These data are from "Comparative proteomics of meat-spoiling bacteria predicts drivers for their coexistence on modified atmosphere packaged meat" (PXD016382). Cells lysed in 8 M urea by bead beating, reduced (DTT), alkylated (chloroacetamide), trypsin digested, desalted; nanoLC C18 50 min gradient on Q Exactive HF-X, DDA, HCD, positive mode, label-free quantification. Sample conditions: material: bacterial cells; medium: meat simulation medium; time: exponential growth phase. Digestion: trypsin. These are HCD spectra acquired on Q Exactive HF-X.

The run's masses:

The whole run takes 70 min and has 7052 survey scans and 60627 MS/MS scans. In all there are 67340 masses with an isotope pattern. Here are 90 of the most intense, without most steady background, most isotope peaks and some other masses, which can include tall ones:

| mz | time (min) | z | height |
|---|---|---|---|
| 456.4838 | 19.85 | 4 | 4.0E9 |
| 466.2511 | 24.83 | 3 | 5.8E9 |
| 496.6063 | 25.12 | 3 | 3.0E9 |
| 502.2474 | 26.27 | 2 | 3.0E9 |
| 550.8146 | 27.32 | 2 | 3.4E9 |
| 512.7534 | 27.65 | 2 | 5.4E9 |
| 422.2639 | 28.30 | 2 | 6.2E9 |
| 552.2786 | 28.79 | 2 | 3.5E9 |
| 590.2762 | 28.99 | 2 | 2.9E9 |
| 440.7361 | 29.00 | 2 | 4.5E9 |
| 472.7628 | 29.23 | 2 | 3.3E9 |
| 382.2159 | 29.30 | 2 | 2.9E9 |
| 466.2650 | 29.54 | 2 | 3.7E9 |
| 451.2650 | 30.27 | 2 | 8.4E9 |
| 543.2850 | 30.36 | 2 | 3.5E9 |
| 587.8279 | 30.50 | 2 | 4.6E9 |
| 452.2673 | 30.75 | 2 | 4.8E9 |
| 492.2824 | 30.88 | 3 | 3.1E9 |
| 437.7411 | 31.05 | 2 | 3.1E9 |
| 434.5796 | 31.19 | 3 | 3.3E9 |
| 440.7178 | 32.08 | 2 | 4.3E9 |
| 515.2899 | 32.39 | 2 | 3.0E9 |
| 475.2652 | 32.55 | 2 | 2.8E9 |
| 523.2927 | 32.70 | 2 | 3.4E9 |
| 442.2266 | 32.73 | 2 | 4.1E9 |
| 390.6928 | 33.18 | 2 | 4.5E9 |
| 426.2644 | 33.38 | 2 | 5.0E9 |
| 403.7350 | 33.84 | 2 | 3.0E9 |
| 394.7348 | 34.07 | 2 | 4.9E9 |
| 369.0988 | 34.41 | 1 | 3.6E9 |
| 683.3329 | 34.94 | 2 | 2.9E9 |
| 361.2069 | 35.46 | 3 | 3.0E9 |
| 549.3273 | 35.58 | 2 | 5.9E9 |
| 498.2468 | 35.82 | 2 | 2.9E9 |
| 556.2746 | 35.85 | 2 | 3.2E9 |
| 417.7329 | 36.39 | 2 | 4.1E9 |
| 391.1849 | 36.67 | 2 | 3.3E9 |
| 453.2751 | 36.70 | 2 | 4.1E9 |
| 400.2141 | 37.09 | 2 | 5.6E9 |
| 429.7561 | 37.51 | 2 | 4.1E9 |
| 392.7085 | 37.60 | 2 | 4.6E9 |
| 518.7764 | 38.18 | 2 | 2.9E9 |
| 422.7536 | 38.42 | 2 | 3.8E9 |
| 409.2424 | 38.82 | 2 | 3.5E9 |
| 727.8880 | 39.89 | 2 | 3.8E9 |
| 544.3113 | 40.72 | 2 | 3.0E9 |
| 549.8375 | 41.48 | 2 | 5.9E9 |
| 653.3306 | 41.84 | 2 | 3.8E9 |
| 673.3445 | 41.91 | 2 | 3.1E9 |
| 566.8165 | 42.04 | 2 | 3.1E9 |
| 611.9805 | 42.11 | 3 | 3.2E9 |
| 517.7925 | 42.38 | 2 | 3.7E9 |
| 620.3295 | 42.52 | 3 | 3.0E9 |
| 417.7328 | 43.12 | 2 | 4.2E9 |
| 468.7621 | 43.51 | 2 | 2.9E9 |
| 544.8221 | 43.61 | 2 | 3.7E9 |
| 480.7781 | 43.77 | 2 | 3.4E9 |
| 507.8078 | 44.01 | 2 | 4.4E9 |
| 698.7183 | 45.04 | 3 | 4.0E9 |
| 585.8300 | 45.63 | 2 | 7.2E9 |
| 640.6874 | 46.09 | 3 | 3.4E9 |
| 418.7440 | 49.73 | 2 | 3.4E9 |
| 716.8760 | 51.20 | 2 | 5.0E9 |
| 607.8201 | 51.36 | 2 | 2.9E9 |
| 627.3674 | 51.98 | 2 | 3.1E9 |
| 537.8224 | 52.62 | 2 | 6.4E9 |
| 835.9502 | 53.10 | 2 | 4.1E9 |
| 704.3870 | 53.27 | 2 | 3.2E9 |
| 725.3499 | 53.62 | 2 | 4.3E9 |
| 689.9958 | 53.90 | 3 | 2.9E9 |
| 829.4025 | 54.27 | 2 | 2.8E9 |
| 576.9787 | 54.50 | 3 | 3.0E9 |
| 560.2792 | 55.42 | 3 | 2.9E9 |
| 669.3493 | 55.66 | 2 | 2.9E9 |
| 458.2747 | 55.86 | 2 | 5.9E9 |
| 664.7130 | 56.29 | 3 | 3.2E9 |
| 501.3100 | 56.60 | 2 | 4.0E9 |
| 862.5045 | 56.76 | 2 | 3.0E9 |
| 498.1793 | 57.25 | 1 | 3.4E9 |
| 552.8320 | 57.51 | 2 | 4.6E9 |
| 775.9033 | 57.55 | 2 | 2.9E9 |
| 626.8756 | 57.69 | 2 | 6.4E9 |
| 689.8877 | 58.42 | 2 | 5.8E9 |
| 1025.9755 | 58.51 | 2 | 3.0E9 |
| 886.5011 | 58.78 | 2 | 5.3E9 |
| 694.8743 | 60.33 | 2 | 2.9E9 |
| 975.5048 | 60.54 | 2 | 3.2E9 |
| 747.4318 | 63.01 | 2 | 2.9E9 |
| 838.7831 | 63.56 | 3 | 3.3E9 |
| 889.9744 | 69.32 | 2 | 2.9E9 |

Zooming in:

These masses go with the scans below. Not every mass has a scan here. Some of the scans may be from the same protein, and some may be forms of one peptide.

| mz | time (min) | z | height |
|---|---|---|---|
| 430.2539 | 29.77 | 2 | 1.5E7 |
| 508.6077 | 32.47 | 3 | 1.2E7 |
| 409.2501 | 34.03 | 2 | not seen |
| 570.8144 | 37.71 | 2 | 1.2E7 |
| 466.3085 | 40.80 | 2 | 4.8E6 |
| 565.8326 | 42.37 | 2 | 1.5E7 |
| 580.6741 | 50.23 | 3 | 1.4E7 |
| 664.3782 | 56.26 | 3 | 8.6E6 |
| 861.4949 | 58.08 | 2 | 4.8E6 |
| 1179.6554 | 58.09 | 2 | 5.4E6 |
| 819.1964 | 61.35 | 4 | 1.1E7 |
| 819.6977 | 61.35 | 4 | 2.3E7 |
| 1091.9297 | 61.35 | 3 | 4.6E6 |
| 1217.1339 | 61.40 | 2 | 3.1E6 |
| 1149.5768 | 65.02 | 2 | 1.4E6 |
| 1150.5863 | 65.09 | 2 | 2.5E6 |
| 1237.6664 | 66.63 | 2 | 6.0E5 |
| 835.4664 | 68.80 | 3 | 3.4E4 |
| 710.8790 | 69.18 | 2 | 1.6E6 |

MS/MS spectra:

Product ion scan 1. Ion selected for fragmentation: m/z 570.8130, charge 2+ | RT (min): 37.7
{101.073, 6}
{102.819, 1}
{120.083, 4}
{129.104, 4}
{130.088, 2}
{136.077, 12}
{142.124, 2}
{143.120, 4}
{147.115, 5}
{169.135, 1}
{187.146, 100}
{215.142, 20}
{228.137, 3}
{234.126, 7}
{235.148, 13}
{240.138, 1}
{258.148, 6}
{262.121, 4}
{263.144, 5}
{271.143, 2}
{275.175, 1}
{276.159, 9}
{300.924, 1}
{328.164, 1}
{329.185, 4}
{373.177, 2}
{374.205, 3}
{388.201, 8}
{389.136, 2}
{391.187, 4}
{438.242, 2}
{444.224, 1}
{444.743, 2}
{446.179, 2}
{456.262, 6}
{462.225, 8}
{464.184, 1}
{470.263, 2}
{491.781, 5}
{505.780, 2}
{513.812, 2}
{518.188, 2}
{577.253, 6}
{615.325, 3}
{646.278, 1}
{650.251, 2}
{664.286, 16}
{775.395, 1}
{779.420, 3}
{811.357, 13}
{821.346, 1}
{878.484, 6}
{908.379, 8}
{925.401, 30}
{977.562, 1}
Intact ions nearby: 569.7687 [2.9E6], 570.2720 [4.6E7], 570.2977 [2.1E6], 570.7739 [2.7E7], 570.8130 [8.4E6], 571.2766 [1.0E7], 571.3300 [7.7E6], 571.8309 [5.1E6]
Peak identities: y1 +K 147.115; y2 +Q 275.175; y3 +Y 438.242; y6 +NNI 779.420; y7 +V 878.484; y8 +V 977.562; b2 +YV 263.144; y1-H2O 129.104; y1-NH3 130.088; y2-NH3 258.148; a2 235.148; Imm-Q 101.073; Imm-Y 136.077
Peptide matches:
1. YVVNNIYQK | firm
Further peaks fit a co-eluting peptide: TLNFSDADEK, charge 2, m/z 570.27; its peaks: b2 215.142; y2 276.159; b3 329.185; y3 391.187; y4 462.225; y5 577.253; y6 664.286; y7 811.357; y8 925.401

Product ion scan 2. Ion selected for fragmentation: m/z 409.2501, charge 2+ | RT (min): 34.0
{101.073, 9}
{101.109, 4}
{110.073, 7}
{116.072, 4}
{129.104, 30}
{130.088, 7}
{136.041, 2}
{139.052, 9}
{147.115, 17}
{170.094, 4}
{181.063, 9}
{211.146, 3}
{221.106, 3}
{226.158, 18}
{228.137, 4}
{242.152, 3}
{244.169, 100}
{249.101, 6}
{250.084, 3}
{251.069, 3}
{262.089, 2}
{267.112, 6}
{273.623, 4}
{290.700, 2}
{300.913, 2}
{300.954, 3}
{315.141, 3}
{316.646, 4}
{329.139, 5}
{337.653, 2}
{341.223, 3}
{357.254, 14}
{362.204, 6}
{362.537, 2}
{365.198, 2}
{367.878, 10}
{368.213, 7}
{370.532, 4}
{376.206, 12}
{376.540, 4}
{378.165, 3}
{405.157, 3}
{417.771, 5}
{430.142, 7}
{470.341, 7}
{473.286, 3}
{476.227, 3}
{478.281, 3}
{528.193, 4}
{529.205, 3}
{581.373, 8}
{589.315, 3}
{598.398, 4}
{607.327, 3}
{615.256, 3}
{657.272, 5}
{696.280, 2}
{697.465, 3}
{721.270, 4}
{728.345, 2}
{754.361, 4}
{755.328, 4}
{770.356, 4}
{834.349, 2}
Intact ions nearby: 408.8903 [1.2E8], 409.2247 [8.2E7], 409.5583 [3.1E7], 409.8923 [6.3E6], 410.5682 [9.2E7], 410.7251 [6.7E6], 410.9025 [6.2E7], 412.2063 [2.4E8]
Peak identities: -
Peptide matches: no peptide assigned

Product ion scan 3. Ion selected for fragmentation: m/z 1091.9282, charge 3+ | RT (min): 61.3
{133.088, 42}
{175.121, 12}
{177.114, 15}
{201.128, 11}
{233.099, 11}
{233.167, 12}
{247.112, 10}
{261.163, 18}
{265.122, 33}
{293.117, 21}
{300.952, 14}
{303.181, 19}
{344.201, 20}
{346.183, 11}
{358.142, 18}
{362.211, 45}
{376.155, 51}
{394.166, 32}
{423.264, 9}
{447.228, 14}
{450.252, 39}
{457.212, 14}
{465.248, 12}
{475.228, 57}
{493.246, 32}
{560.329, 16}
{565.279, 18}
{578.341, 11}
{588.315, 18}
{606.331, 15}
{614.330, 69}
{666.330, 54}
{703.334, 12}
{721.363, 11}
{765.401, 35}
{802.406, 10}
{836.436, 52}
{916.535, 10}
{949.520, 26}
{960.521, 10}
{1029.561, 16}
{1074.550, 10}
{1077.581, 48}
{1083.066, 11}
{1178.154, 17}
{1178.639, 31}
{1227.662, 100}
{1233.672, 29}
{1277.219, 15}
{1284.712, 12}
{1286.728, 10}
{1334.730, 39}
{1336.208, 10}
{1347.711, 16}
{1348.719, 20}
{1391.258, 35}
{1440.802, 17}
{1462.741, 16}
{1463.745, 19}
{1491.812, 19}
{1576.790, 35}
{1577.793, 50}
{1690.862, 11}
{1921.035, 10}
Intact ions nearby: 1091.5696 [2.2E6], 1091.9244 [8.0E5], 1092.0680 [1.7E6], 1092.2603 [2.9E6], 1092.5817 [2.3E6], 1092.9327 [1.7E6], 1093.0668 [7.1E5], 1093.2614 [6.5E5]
Peak identities: y3 +YIK 423.264; y4 +H 560.329; y10++ 614.330; y18++ 960.521; y22++ 1178.154; y23++ +V 1227.662; y24++ +V 1277.219; y25++ +D 1334.730; y26++ +L 1391.258; y27++ +V 1440.802; b2 +EY 293.117; b3 +T 394.166; b5 +VL 606.331; b6 +D 721.363; b3-H2O 376.155; b4-H2O 475.228; b5-H2O 588.315; b6-H2O 703.334; b7-H2O 802.406; b26-H2O++ 1348.719; a2 265.122
Peptide matches:
1. EYTVLDVVNALHPTPALGGVPQEEALHYIK | good
Further peaks fit a co-eluting peptide: LFTM(+15.99)VNDNGVQLAVTDFGAR, charge 2, m/z 1092.56; its peaks: y1 175.121; b2 261.163; y3 303.181; b3 362.211; y4 450.252; y5 565.279; y6 666.330; y7 765.401; y8 836.436; y9 949.520; y10 1077.581; y12 1233.672; y13 1347.711; y14 1462.741; y15 1576.790

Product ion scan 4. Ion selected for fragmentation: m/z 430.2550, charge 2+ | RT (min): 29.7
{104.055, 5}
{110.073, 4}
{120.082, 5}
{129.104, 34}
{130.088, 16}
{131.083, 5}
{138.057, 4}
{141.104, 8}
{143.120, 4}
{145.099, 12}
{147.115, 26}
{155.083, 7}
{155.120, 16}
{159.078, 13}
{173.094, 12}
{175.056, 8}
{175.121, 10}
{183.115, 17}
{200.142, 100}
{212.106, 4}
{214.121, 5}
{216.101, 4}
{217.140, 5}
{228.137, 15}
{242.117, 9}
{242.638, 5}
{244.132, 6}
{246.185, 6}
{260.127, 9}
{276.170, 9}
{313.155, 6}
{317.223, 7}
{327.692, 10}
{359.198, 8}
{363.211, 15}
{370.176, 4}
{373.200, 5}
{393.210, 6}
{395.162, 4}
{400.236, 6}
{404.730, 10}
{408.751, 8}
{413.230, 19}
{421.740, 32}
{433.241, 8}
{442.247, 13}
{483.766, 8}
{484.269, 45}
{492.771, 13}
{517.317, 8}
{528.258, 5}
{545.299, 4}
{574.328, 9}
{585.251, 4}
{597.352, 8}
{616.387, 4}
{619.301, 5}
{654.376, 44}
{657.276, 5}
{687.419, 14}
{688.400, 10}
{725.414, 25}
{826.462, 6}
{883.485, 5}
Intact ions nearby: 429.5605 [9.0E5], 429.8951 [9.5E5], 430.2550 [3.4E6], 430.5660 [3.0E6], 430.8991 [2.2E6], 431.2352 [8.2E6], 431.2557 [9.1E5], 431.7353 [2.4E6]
Peak identities: y1 +R 175.121; y5 517.317; y6 +V 616.387; y7 +A 687.419; b2 +TA 173.094; b3 +A 244.132; b2-H2O 155.083; a2 145.099
Peptide matches:
1. TAAVAGTIR | fair

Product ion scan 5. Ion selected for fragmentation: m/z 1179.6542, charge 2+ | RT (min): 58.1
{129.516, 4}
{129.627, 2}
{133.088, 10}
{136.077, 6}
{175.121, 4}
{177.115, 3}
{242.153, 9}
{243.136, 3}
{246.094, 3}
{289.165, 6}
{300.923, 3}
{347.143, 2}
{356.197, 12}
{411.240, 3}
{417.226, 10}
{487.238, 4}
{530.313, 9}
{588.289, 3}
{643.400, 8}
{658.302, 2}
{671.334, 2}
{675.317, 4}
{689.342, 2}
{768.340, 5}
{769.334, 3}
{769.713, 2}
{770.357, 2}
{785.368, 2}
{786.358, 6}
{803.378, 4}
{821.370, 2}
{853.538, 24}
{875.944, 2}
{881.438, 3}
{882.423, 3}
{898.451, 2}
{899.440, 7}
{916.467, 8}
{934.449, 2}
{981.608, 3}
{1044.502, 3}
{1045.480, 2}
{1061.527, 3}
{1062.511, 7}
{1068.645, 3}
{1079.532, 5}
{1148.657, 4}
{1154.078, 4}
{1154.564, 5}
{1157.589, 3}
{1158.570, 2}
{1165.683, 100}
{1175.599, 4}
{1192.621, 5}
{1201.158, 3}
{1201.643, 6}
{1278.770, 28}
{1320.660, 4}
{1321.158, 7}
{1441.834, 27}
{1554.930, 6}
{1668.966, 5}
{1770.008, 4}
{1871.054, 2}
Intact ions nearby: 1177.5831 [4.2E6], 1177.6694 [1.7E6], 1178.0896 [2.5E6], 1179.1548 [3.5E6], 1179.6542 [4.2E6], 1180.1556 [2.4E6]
Peak identities: y1 +R 175.121; y2 +N 289.165; y3 +Q 417.226; y4 +L 530.313; y5 +L 643.400; y7 +PI 853.538; y10 +PSQ 1165.683; y11 +L 1278.770; y12 +Y 1441.834; y13 +L 1554.930; y14 +N 1668.966; y15 +T 1770.008; y16 +T 1871.054; b2 +LQ 242.153; b3 +N 356.197; b4 +M 487.238; b5 +T 588.289; b6 +T 689.342; b7 +N 803.378; b8 +L 916.467; b9 +Y 1079.532; b10 +L 1192.621; y10-NH3 1148.657; b6-H2O 671.334; b7-H2O 785.368; b7-NH3 786.358; b8-H2O 898.451; b8-NH3 899.440; b9-H2O 1061.527; b9-NH3 1062.511; b10-NH3 1175.599; internal NM 246.094; internal NMT 347.143; Imm-Y 136.077
Peptide matches:
1. LQNMTTNLYLPSQPILLQNR picked at isotope +1 | firm

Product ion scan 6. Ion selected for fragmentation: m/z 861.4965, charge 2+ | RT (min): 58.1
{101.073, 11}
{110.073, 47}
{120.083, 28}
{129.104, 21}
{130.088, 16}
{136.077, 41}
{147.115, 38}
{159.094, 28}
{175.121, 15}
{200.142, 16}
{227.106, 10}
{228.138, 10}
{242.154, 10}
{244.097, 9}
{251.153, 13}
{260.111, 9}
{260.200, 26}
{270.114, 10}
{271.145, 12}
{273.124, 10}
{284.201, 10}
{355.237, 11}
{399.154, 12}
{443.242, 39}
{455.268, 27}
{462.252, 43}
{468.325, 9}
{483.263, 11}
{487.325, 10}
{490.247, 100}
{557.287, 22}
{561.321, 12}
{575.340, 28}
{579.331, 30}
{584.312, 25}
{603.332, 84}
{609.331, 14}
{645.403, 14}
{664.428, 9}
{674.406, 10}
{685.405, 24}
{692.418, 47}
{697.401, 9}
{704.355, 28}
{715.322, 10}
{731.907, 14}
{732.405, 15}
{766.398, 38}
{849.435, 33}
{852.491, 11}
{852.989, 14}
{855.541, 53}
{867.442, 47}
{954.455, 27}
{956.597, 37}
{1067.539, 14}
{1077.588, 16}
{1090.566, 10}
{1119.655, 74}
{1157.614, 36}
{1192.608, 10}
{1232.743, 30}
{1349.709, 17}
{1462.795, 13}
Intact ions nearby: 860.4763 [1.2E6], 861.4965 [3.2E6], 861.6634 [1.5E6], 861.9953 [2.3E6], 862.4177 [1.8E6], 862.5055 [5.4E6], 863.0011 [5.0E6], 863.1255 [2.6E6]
Peak identities: y1 +K 147.115; y2 +I 260.200; y6 645.403; y8 +PI 855.541; y9 +T 956.597; y10 +Y 1119.655; y11 +L 1232.743; y12++ +H 685.405; b4 490.247; b5 +L 603.332; b6 +Y 766.398; b7 +T 867.442; b9 +PI 1077.588; b12 +SAN 1349.709; b13 +L 1462.795; y1-H2O 129.104; y1-NH3 130.088; b7-H2O 849.435; b11-H2O++ 609.331; a4 462.252; a5 575.340; precursor-H2O++ 852.491; precursor-NH3++ 852.989; internal NL-CO 200.142; internal NL 228.138; internal LQ 242.154; internal HL 251.153; internal SAN 273.124; internal PISAN 483.263; Imm-Q 101.073; Imm-H 110.073; Imm-Y 136.077
Peptide matches:
1. (-17.03)-QLQHLYTPISANLIK | firm

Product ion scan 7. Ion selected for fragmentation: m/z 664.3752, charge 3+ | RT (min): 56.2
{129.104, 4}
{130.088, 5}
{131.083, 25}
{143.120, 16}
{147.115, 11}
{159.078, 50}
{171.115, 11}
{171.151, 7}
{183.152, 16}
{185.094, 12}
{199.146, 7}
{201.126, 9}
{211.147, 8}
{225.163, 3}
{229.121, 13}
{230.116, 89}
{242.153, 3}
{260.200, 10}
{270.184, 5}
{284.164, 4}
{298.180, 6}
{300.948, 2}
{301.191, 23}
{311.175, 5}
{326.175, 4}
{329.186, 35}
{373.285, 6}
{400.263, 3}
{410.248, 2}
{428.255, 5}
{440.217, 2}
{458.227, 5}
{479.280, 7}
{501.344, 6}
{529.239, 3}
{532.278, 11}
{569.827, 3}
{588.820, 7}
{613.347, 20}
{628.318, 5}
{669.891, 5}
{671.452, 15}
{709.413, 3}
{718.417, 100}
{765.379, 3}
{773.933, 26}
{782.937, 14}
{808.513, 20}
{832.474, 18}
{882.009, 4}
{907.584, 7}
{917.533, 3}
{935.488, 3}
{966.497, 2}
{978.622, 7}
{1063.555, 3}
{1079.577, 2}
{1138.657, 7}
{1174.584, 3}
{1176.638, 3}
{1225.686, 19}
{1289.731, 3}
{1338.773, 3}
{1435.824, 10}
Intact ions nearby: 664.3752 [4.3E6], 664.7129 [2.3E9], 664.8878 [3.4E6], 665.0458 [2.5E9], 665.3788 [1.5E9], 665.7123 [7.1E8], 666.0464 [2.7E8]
Peak identities: -
Peptide matches: no peptide assigned

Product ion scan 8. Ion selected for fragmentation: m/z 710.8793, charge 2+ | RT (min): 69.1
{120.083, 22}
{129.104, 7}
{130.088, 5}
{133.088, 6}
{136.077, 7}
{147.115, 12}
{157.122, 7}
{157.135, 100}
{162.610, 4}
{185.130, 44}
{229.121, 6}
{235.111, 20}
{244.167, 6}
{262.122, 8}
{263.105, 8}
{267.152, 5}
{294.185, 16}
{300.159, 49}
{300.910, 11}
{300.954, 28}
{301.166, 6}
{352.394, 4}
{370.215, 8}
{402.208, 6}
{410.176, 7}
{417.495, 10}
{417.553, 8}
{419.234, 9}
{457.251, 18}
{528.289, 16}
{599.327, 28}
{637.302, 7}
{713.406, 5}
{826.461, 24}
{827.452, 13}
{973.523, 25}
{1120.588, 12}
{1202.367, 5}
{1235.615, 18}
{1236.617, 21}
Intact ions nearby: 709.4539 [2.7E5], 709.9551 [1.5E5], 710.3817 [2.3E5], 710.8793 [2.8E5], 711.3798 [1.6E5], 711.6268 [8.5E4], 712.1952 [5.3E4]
Peak identities: y1 +K 147.115; y2 +F 294.185; y3 +Y 457.251; y4 +A 528.289; y5 +A 599.327; y7 +NI 826.461; y8 +F 973.523; y9 +F 1120.588; y10 +D 1235.615; b2 +AL 185.130; b3 +D 300.159; y1-H2O 129.104; y1-NH3 130.088; a2 157.135; internal LD 229.121; internal AY 235.111; internal FN 262.122; internal DF 263.105; internal NIAA 370.215; internal DFF 410.176; internal IAAY 419.234; Imm-F 120.083; Imm-Y 136.077; y10 isotope 1236.617
Peptide matches:
1. ALDFFNIAAYFK picked at isotope +1 | firm

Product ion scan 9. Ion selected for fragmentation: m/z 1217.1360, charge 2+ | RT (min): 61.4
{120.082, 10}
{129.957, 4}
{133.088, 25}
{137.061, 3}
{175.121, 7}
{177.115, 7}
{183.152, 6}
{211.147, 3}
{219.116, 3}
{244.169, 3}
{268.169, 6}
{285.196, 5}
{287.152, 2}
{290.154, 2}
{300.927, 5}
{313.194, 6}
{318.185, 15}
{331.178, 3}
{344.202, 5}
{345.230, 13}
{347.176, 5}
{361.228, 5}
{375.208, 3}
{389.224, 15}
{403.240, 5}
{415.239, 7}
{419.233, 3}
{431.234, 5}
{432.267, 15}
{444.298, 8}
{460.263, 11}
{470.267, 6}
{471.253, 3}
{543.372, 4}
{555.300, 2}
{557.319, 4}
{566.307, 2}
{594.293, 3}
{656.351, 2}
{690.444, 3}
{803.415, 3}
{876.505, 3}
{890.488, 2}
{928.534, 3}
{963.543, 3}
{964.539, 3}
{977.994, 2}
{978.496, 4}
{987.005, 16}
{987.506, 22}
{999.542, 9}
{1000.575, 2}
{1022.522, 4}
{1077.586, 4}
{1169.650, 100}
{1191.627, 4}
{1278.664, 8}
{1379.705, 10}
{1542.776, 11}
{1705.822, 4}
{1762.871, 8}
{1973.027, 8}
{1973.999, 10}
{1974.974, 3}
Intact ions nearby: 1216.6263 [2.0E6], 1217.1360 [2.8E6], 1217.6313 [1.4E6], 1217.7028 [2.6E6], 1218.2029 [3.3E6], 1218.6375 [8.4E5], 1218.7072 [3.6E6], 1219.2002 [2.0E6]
Peak identities: y1 +R 175.121; y3 +GI 345.230; y4 +V 444.298; y5 +V 543.372; y6 +F 690.444; y8 +GE 876.505; y9 +S 963.543; y10 +N 1077.586; y11 +N 1191.627; y12 +S 1278.664; y13 +T 1379.705; y14 +Y 1542.776; y15 +Y 1705.822; y16 +G 1762.871; y18 +PI 1973.027; y18++ 987.005; y19++ +A 1022.522; b3 +GLF 318.185; b4 +A 389.224; b5 +A 460.263; b6 +P 557.319; b9 +IGY 890.488; y18-H2O++ 977.994; y18-NH3++ 978.496; a4 361.228; a5 432.267; internal PIG 268.169; internal FAA 290.154; internal LFAA 403.240; internal PIGY 431.234; Imm-F 120.082; y9 isotope 964.539; y18++ isotope 987.506
Peptide matches:
1. GLFAAPIGYYTSNNSGEFVVGIR picked at isotope +1 | firm

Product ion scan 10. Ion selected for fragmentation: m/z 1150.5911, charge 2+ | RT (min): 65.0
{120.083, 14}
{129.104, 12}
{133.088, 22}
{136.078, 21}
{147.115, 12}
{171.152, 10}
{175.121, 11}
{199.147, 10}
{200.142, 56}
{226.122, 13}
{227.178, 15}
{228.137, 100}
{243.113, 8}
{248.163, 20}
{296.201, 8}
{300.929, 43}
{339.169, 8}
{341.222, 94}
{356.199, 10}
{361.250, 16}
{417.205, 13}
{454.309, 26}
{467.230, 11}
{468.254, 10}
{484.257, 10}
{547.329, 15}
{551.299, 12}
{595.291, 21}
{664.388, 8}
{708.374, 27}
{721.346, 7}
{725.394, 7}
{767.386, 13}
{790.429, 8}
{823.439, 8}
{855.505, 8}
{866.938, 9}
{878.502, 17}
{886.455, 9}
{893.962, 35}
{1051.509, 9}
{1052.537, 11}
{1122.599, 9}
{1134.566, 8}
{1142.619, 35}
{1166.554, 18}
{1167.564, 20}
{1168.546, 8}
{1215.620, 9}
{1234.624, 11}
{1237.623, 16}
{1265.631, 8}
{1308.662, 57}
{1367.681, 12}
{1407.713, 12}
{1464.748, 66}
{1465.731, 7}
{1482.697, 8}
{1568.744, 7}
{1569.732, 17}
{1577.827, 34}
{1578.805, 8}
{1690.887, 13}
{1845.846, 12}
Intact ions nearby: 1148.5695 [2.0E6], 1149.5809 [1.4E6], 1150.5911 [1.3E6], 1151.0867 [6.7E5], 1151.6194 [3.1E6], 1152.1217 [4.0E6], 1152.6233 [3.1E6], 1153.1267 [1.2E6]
Peak identities: y1 +K 147.115; y2 +T 248.163; y3 +L 361.250; y4 +W 547.329; y12 1482.697; y13 +S 1569.732; y15 +FE 1845.846; b2 +NI 228.137; b3 +I 341.222; b4 +I 454.309; y1-H2O 129.104; a2 200.142; Imm-F 120.083
Peptide matches:
1. NIIIFESDTVDN(+0.98)FNEWLTK picked at isotope +1 | tentative
2. NIIIFESDTVDNFNEWLTK picked at isotope +2 | speculative
3. NIIIFESDTVDNFN(+0.98)EWLTK picked at isotope +1 | speculative
The extra dalton could be deamidation or an isotope peak.

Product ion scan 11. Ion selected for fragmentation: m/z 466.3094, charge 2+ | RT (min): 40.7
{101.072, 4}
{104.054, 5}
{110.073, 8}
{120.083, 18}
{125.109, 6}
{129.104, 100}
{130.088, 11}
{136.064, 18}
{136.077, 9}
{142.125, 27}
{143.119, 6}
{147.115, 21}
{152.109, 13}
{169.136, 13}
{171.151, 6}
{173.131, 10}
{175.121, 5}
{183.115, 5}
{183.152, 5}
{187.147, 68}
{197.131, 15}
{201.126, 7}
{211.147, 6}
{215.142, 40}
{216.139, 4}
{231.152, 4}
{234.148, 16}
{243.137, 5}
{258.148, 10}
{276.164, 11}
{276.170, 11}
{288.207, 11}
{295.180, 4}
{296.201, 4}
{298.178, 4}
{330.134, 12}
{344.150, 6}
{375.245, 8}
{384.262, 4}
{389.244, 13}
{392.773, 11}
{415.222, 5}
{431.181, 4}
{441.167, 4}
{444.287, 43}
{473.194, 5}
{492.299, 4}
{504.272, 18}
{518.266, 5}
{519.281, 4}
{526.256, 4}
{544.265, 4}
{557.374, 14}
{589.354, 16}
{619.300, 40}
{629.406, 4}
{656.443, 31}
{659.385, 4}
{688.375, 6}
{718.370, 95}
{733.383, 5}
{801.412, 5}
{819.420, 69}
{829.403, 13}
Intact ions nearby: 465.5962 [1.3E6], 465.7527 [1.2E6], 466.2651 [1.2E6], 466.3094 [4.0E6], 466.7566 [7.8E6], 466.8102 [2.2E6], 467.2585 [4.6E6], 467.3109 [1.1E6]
Peak identities: y1 +K 147.115; y2 +S 234.148; y4 +PI 444.287; y5 +I 557.374; y6 +V 656.443; y7++ +K 392.773; b3 +FKV 375.245; y1-H2O 129.104; y1-NH3 130.088; y2-H2O 216.139; y7-NH3++ 384.262; Imm-F 120.083
Peptide matches:
1. FKVIPISK | firm

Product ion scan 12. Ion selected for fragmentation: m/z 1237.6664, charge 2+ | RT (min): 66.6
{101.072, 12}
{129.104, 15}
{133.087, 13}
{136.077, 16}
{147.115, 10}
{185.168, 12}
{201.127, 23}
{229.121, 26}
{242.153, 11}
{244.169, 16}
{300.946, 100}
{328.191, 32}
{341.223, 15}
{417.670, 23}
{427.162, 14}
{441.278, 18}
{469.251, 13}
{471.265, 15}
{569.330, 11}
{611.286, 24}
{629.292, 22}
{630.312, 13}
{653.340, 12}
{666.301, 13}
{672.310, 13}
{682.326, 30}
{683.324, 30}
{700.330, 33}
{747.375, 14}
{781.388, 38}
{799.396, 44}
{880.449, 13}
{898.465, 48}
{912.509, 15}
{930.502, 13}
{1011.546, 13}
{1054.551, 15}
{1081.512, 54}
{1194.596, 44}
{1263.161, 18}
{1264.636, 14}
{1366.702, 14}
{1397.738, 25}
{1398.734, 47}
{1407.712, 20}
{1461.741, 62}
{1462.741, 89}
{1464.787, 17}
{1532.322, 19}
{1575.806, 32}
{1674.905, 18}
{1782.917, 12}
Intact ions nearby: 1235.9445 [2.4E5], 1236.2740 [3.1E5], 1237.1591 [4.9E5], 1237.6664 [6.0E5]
Peak identities: -
Peptide matches: none found

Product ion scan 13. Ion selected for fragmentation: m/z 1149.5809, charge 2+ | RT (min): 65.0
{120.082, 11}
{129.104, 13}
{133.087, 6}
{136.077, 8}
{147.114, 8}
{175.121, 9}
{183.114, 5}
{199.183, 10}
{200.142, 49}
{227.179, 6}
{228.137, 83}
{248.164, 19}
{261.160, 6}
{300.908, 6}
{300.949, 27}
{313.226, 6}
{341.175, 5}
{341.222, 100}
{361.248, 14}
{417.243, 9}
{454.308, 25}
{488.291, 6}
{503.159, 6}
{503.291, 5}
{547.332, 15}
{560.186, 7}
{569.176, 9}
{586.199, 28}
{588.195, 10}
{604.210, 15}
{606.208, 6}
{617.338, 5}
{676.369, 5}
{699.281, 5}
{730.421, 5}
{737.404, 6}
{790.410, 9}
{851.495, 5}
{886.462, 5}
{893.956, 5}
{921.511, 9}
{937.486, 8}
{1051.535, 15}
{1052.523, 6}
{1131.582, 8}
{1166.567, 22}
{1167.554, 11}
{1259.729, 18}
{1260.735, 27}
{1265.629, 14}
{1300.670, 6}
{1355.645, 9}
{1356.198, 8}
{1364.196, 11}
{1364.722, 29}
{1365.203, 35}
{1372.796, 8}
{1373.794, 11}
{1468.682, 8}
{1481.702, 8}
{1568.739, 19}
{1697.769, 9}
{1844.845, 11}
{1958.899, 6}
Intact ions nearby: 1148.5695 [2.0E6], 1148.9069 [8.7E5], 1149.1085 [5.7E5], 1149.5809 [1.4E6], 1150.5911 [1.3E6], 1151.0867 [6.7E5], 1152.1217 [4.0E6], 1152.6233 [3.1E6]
Peak identities: y1 +K 147.114; y2 +T 248.164; y3 +L 361.248; y4 +W 547.332; y5 +E 676.369; y6 +N 790.410; y7 +F 937.486; y8 +N 1051.535; y9 +D 1166.567; y10 +V 1265.629; y12 +DT 1481.702; y13 +S 1568.739; y14 +E 1697.769; y15 +F 1844.845; b2 +NI 228.137; b3 +I 341.222; b4 +I 454.308; b6 +FE 730.421; y1-H2O 129.104; a2 200.142; a3 313.226; internal II-CO 199.183; internal II 227.179; internal IF 261.160; internal IIFE 503.291; Imm-F 120.082
Peptide matches:
1. NIIIFESDTVDNFNEWLTK | firm

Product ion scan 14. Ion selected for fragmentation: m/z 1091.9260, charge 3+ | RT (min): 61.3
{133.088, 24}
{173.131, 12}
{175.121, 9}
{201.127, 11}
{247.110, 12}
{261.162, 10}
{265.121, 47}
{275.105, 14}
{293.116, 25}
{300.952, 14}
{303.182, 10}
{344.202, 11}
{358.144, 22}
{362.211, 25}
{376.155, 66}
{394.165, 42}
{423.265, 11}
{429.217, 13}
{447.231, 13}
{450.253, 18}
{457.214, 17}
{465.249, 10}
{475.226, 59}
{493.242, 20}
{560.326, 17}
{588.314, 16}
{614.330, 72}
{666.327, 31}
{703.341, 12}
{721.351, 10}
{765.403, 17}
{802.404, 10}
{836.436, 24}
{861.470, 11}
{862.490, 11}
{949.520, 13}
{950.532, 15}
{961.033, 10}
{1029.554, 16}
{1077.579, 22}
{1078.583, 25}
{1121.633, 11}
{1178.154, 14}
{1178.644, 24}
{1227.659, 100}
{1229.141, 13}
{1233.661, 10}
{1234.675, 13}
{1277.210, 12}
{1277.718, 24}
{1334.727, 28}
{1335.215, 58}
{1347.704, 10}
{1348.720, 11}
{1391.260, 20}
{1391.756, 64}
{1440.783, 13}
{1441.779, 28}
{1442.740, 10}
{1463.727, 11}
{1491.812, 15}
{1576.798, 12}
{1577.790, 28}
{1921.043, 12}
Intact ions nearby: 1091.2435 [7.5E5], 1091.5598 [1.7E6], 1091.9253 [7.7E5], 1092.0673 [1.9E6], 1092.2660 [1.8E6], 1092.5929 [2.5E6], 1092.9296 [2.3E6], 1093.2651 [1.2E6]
The same precursor as scan 3 and at about the same time. Shared peaks include scan 3's b6, y3, y4, y10++, y22++, y24++, y25++ and y26++.
Peak identities: y3 +YIK 423.265; y4 +H 560.326; y10 1227.659; y10++ 614.330; y13 +GGV 1440.783; y16++ +PAL 861.470; y22++ 1178.154; y24++ +VV 1277.210; y25++ +D 1334.727; y26++ +L 1391.260; b2 +EY 293.116; b3 +T 394.165; b6 +VLD 721.351; b2-H2O 275.105; b3-H2O 376.155; b4-H2O 475.226; b5-H2O 588.314; b6-H2O 703.341; b7-H2O 802.404; b26-H2O++ 1348.720; a2 265.121; internal TV-CO 173.131; internal TV 201.127; y24++ isotope 1277.718; y26++ isotope 1391.756
Peptide matches:
1. EYTVLDVVNALHPTPALGGVPQEEALHYIK | good
Further peaks fit a co-eluting peptide: LFTM(+15.99)VNDNGVQLAVTDFGAR, charge 2, m/z 1092.56; its peaks: y1 175.121; b2 261.162; y3 303.182; b3 362.211; y4 450.253; y6 666.327; y7 765.403; y8 836.436; y9 949.520; y10 1077.579; y15 1576.798

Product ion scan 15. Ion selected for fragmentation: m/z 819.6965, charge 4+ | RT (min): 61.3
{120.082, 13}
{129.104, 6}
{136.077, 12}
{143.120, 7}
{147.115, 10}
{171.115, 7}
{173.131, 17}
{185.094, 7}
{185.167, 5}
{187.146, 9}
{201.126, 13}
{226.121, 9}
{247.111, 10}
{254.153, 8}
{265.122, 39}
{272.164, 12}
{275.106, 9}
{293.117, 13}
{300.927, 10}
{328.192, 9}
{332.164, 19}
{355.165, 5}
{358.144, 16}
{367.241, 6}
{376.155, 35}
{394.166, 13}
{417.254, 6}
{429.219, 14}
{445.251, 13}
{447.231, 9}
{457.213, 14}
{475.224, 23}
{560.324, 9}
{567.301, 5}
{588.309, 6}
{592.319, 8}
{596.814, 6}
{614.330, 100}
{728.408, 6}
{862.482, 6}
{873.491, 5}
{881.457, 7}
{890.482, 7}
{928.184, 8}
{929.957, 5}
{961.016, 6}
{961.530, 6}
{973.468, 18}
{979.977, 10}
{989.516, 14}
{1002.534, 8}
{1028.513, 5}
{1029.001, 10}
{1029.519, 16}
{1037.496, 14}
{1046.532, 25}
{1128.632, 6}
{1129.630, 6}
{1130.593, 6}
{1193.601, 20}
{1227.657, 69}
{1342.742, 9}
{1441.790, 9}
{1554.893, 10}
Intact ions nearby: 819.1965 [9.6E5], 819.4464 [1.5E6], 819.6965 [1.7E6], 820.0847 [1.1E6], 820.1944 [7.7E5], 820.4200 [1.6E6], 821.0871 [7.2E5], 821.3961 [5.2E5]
Peak identities: y1 +K 147.115; y4 +HYI 560.324; y7 +EAL 873.491; y8 +E 1002.534; y9 +Q 1130.593; y10 +P 1227.657; y10++ 614.330; b2 +EY 293.117; b3 +T 394.166; y1-H2O 129.104; b2-H2O 275.106; b3-H2O 376.155; b4-H2O 475.224; b5-H2O 588.309; a2 265.122; internal LG-CO 143.120; internal LG 171.115; internal TV-CO 173.131; internal TV 201.126; internal PQ 226.121; internal GVP 254.153; internal VLD 328.192; internal PQE 355.165; Imm-Y 136.077
Peptide matches:
1. EYTVLDVVNALHPTPALGGVPQEEALHYIK picked at isotope +2 | good

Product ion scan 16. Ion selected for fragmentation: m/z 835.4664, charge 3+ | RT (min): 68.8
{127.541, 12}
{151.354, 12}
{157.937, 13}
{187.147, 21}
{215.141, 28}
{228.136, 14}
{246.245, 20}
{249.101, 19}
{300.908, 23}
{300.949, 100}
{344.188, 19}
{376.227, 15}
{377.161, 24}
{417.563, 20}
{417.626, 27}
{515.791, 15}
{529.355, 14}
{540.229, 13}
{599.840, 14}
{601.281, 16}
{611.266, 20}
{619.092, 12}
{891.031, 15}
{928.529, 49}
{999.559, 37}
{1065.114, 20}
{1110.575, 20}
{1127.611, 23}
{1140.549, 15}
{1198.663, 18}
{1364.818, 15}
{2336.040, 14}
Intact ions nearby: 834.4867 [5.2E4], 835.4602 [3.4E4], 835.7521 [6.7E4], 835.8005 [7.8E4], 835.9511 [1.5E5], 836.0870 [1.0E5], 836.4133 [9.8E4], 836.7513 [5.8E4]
Peak identities: y3 +TQK 376.227; y17++ 891.031; b2 +(-17.03)-QH 249.101; b3 +Q 377.161; b4 +Y 540.229; b5 +A 611.266; b10 1140.549
Peptide matches:
1. (-17.03)-QHQYALSDTLLASALVHALITQK | tentative

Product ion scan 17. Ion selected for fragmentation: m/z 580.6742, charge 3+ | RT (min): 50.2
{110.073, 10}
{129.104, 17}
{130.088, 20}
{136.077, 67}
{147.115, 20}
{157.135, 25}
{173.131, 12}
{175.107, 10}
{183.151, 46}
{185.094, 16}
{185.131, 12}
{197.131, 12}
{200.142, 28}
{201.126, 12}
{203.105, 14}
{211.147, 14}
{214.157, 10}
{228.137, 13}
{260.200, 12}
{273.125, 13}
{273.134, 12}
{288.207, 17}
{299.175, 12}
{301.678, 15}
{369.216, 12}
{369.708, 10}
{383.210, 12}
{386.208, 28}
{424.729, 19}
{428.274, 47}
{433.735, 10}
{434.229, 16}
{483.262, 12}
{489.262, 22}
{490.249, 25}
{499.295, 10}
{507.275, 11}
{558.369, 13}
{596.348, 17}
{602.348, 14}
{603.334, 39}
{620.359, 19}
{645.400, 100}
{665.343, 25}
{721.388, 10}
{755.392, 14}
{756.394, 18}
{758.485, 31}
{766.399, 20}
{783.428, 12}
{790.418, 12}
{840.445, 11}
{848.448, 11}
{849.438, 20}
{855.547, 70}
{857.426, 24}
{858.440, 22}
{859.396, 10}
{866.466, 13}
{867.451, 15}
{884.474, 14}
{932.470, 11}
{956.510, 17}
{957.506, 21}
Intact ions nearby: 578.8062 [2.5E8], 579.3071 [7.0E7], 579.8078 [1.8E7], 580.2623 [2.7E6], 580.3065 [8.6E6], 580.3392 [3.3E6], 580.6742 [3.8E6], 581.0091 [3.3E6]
Peak identities: y1 +K 147.115; y2 +I 260.200; y5 +ANL 558.369; y6 +S 645.400; y7 +I 758.485; y8 +P 855.547; y8++ 428.274; b4 507.275; b5 +L 620.359; b6 +Y 783.428; b7 +T 884.474; y1-H2O 129.104; y1-NH3 130.088; b4-H2O 489.262; b4-NH3 490.249; b5-H2O 602.348; b5-NH3 603.334; b5-H2O++ 301.678; b6-NH3 766.399; b6-H2O++ 383.210; b7-H2O 866.466; b7-NH3 867.451; b7-H2O++ 433.735; b7-NH3++ 434.229; a2 214.157; internal IS-CO 173.131; internal PI-CO 183.151; internal NL-CO 200.142; internal IS 201.126; internal PI 211.147; internal NL 228.137; internal SAN 273.125; internal ANL 299.175; internal PISA 369.216; internal ISAN 386.208; internal PISAN 483.262; internal PISANL 596.348; Imm-H 110.073; Imm-Y 136.077
Peptide matches:
1. QLQHLYTPISANLIK picked at isotope +1 | firm

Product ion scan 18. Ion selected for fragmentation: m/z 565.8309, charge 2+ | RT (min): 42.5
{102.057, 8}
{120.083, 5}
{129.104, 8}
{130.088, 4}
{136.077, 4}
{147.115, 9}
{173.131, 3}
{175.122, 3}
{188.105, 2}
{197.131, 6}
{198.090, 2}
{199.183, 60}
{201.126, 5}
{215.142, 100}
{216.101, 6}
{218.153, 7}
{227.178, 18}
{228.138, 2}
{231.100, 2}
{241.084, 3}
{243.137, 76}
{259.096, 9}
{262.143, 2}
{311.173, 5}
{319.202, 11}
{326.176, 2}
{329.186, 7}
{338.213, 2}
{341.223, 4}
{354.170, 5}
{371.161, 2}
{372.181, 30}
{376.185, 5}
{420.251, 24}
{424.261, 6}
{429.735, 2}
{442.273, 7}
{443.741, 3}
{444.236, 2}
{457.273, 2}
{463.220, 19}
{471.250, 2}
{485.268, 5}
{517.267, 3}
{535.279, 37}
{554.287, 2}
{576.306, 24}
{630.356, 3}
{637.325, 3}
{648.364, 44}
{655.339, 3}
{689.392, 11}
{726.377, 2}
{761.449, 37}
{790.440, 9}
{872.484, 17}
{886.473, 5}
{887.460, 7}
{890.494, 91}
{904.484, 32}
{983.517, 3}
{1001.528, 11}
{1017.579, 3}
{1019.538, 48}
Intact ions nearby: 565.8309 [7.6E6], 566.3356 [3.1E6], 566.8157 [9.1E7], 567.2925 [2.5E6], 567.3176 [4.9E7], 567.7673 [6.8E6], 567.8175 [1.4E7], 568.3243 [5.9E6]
Peak identities: y1 +K 147.115; y2 +D 262.143; y3 +N 376.185; y4 +S 463.220; y5 +I 576.306; y6 +I 689.392; y7 +T 790.440; y8 +N 904.484; y9 +I 1017.579; b2 +LI 227.178; b3 +N 341.223; b4 +T 442.273; y1-H2O 129.104; y1-NH3 130.088; y8-H2O 886.473; y8-NH3 887.460; y8-H2O++ 443.741; y8-NH3++ 444.236; b4-H2O 424.261; a2 199.183; internal INT-H2O 311.173; internal INT 329.186
Peptide matches:
1. LINTIISNDK | firm
Further peaks fit a co-eluting peptide: IEELLDTTAK, charge 2, m/z 566.82; its peaks: y2 218.153; b2 243.137; y3 319.202; b3 372.181; y4 420.251; b4 485.268; y5 535.279; y6 648.364; y7 761.449; y8 890.494; y9 1019.538

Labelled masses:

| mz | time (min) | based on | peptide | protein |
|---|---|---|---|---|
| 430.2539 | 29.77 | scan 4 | TAAVAGTIR (uncertain) | isochorismate synthase (A0AB35G0D2), if the peptide is right |
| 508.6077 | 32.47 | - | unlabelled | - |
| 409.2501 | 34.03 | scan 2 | unlabelled | - |
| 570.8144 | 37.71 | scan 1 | YVVNNIYQK | isochorismate synthase (A0AB35G0D2) |
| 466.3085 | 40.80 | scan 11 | FKVIPISK | isochorismate synthase (A0AB35G0D2) |
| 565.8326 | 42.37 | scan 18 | LINTIISNDK | isochorismate synthase (A0AB35G0D2) |
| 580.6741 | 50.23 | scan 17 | QLQHLYTPISANLIK picked at isotope +1 | isochorismate synthase (A0AB35G0D2) |
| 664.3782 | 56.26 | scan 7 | unlabelled | - |
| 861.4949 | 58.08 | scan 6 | (-17.03)-QLQHLYTPISANLIK | isochorismate synthase (A0AB35G0D2) |
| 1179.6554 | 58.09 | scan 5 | LQNMTTNLYLPSQPILLQNR picked at isotope +1 | isochorismate synthase (A0AB35G0D2) |
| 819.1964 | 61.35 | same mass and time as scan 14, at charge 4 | EYTVLDVVNALHPTPALGGVPQEEALHYIK | isochorismate synthase (A0AB35G0D2) |
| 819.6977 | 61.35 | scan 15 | EYTVLDVVNALHPTPALGGVPQEEALHYIK picked at isotope +2 | isochorismate synthase (A0AB35G0D2) |
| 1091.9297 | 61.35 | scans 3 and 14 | EYTVLDVVNALHPTPALGGVPQEEALHYIK | isochorismate synthase (A0AB35G0D2) |
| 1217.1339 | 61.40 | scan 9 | GLFAAPIGYYTSNNSGEFVVGIR picked at isotope +1 | isochorismate synthase (A0AB35G0D2) |
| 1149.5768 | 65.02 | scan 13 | NIIIFESDTVDNFNEWLTK | isochorismate synthase (A0AB35G0D2) |
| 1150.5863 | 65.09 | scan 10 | NIIIFESDTVDN(+0.98)FNEWLTK picked at isotope +1 (uncertain) | isochorismate synthase (A0AB35G0D2) |
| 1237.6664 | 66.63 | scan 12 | unlabelled | - |
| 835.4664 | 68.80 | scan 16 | (-17.03)-QHQYALSDTLLASALVHALITQK (uncertain) | isochorismate synthase (A0AB35G0D2), if the peptide is right |
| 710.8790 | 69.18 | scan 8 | ALDFFNIAAYFK picked at isotope +1 | isochorismate synthase (A0AB35G0D2) |

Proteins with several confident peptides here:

- Scans 1, 3, 5, 6, 8, 9, 10, 11, 13, 14, 15, 17 and 18: 9 peptides of isochorismate synthase (KII88_06265, A0AB35G0D2). These scans cover residues 20-31, 92-118, 137-146, 244-317 and 325-347 of its 397 residues. Scans 4 and 16 may belong here too.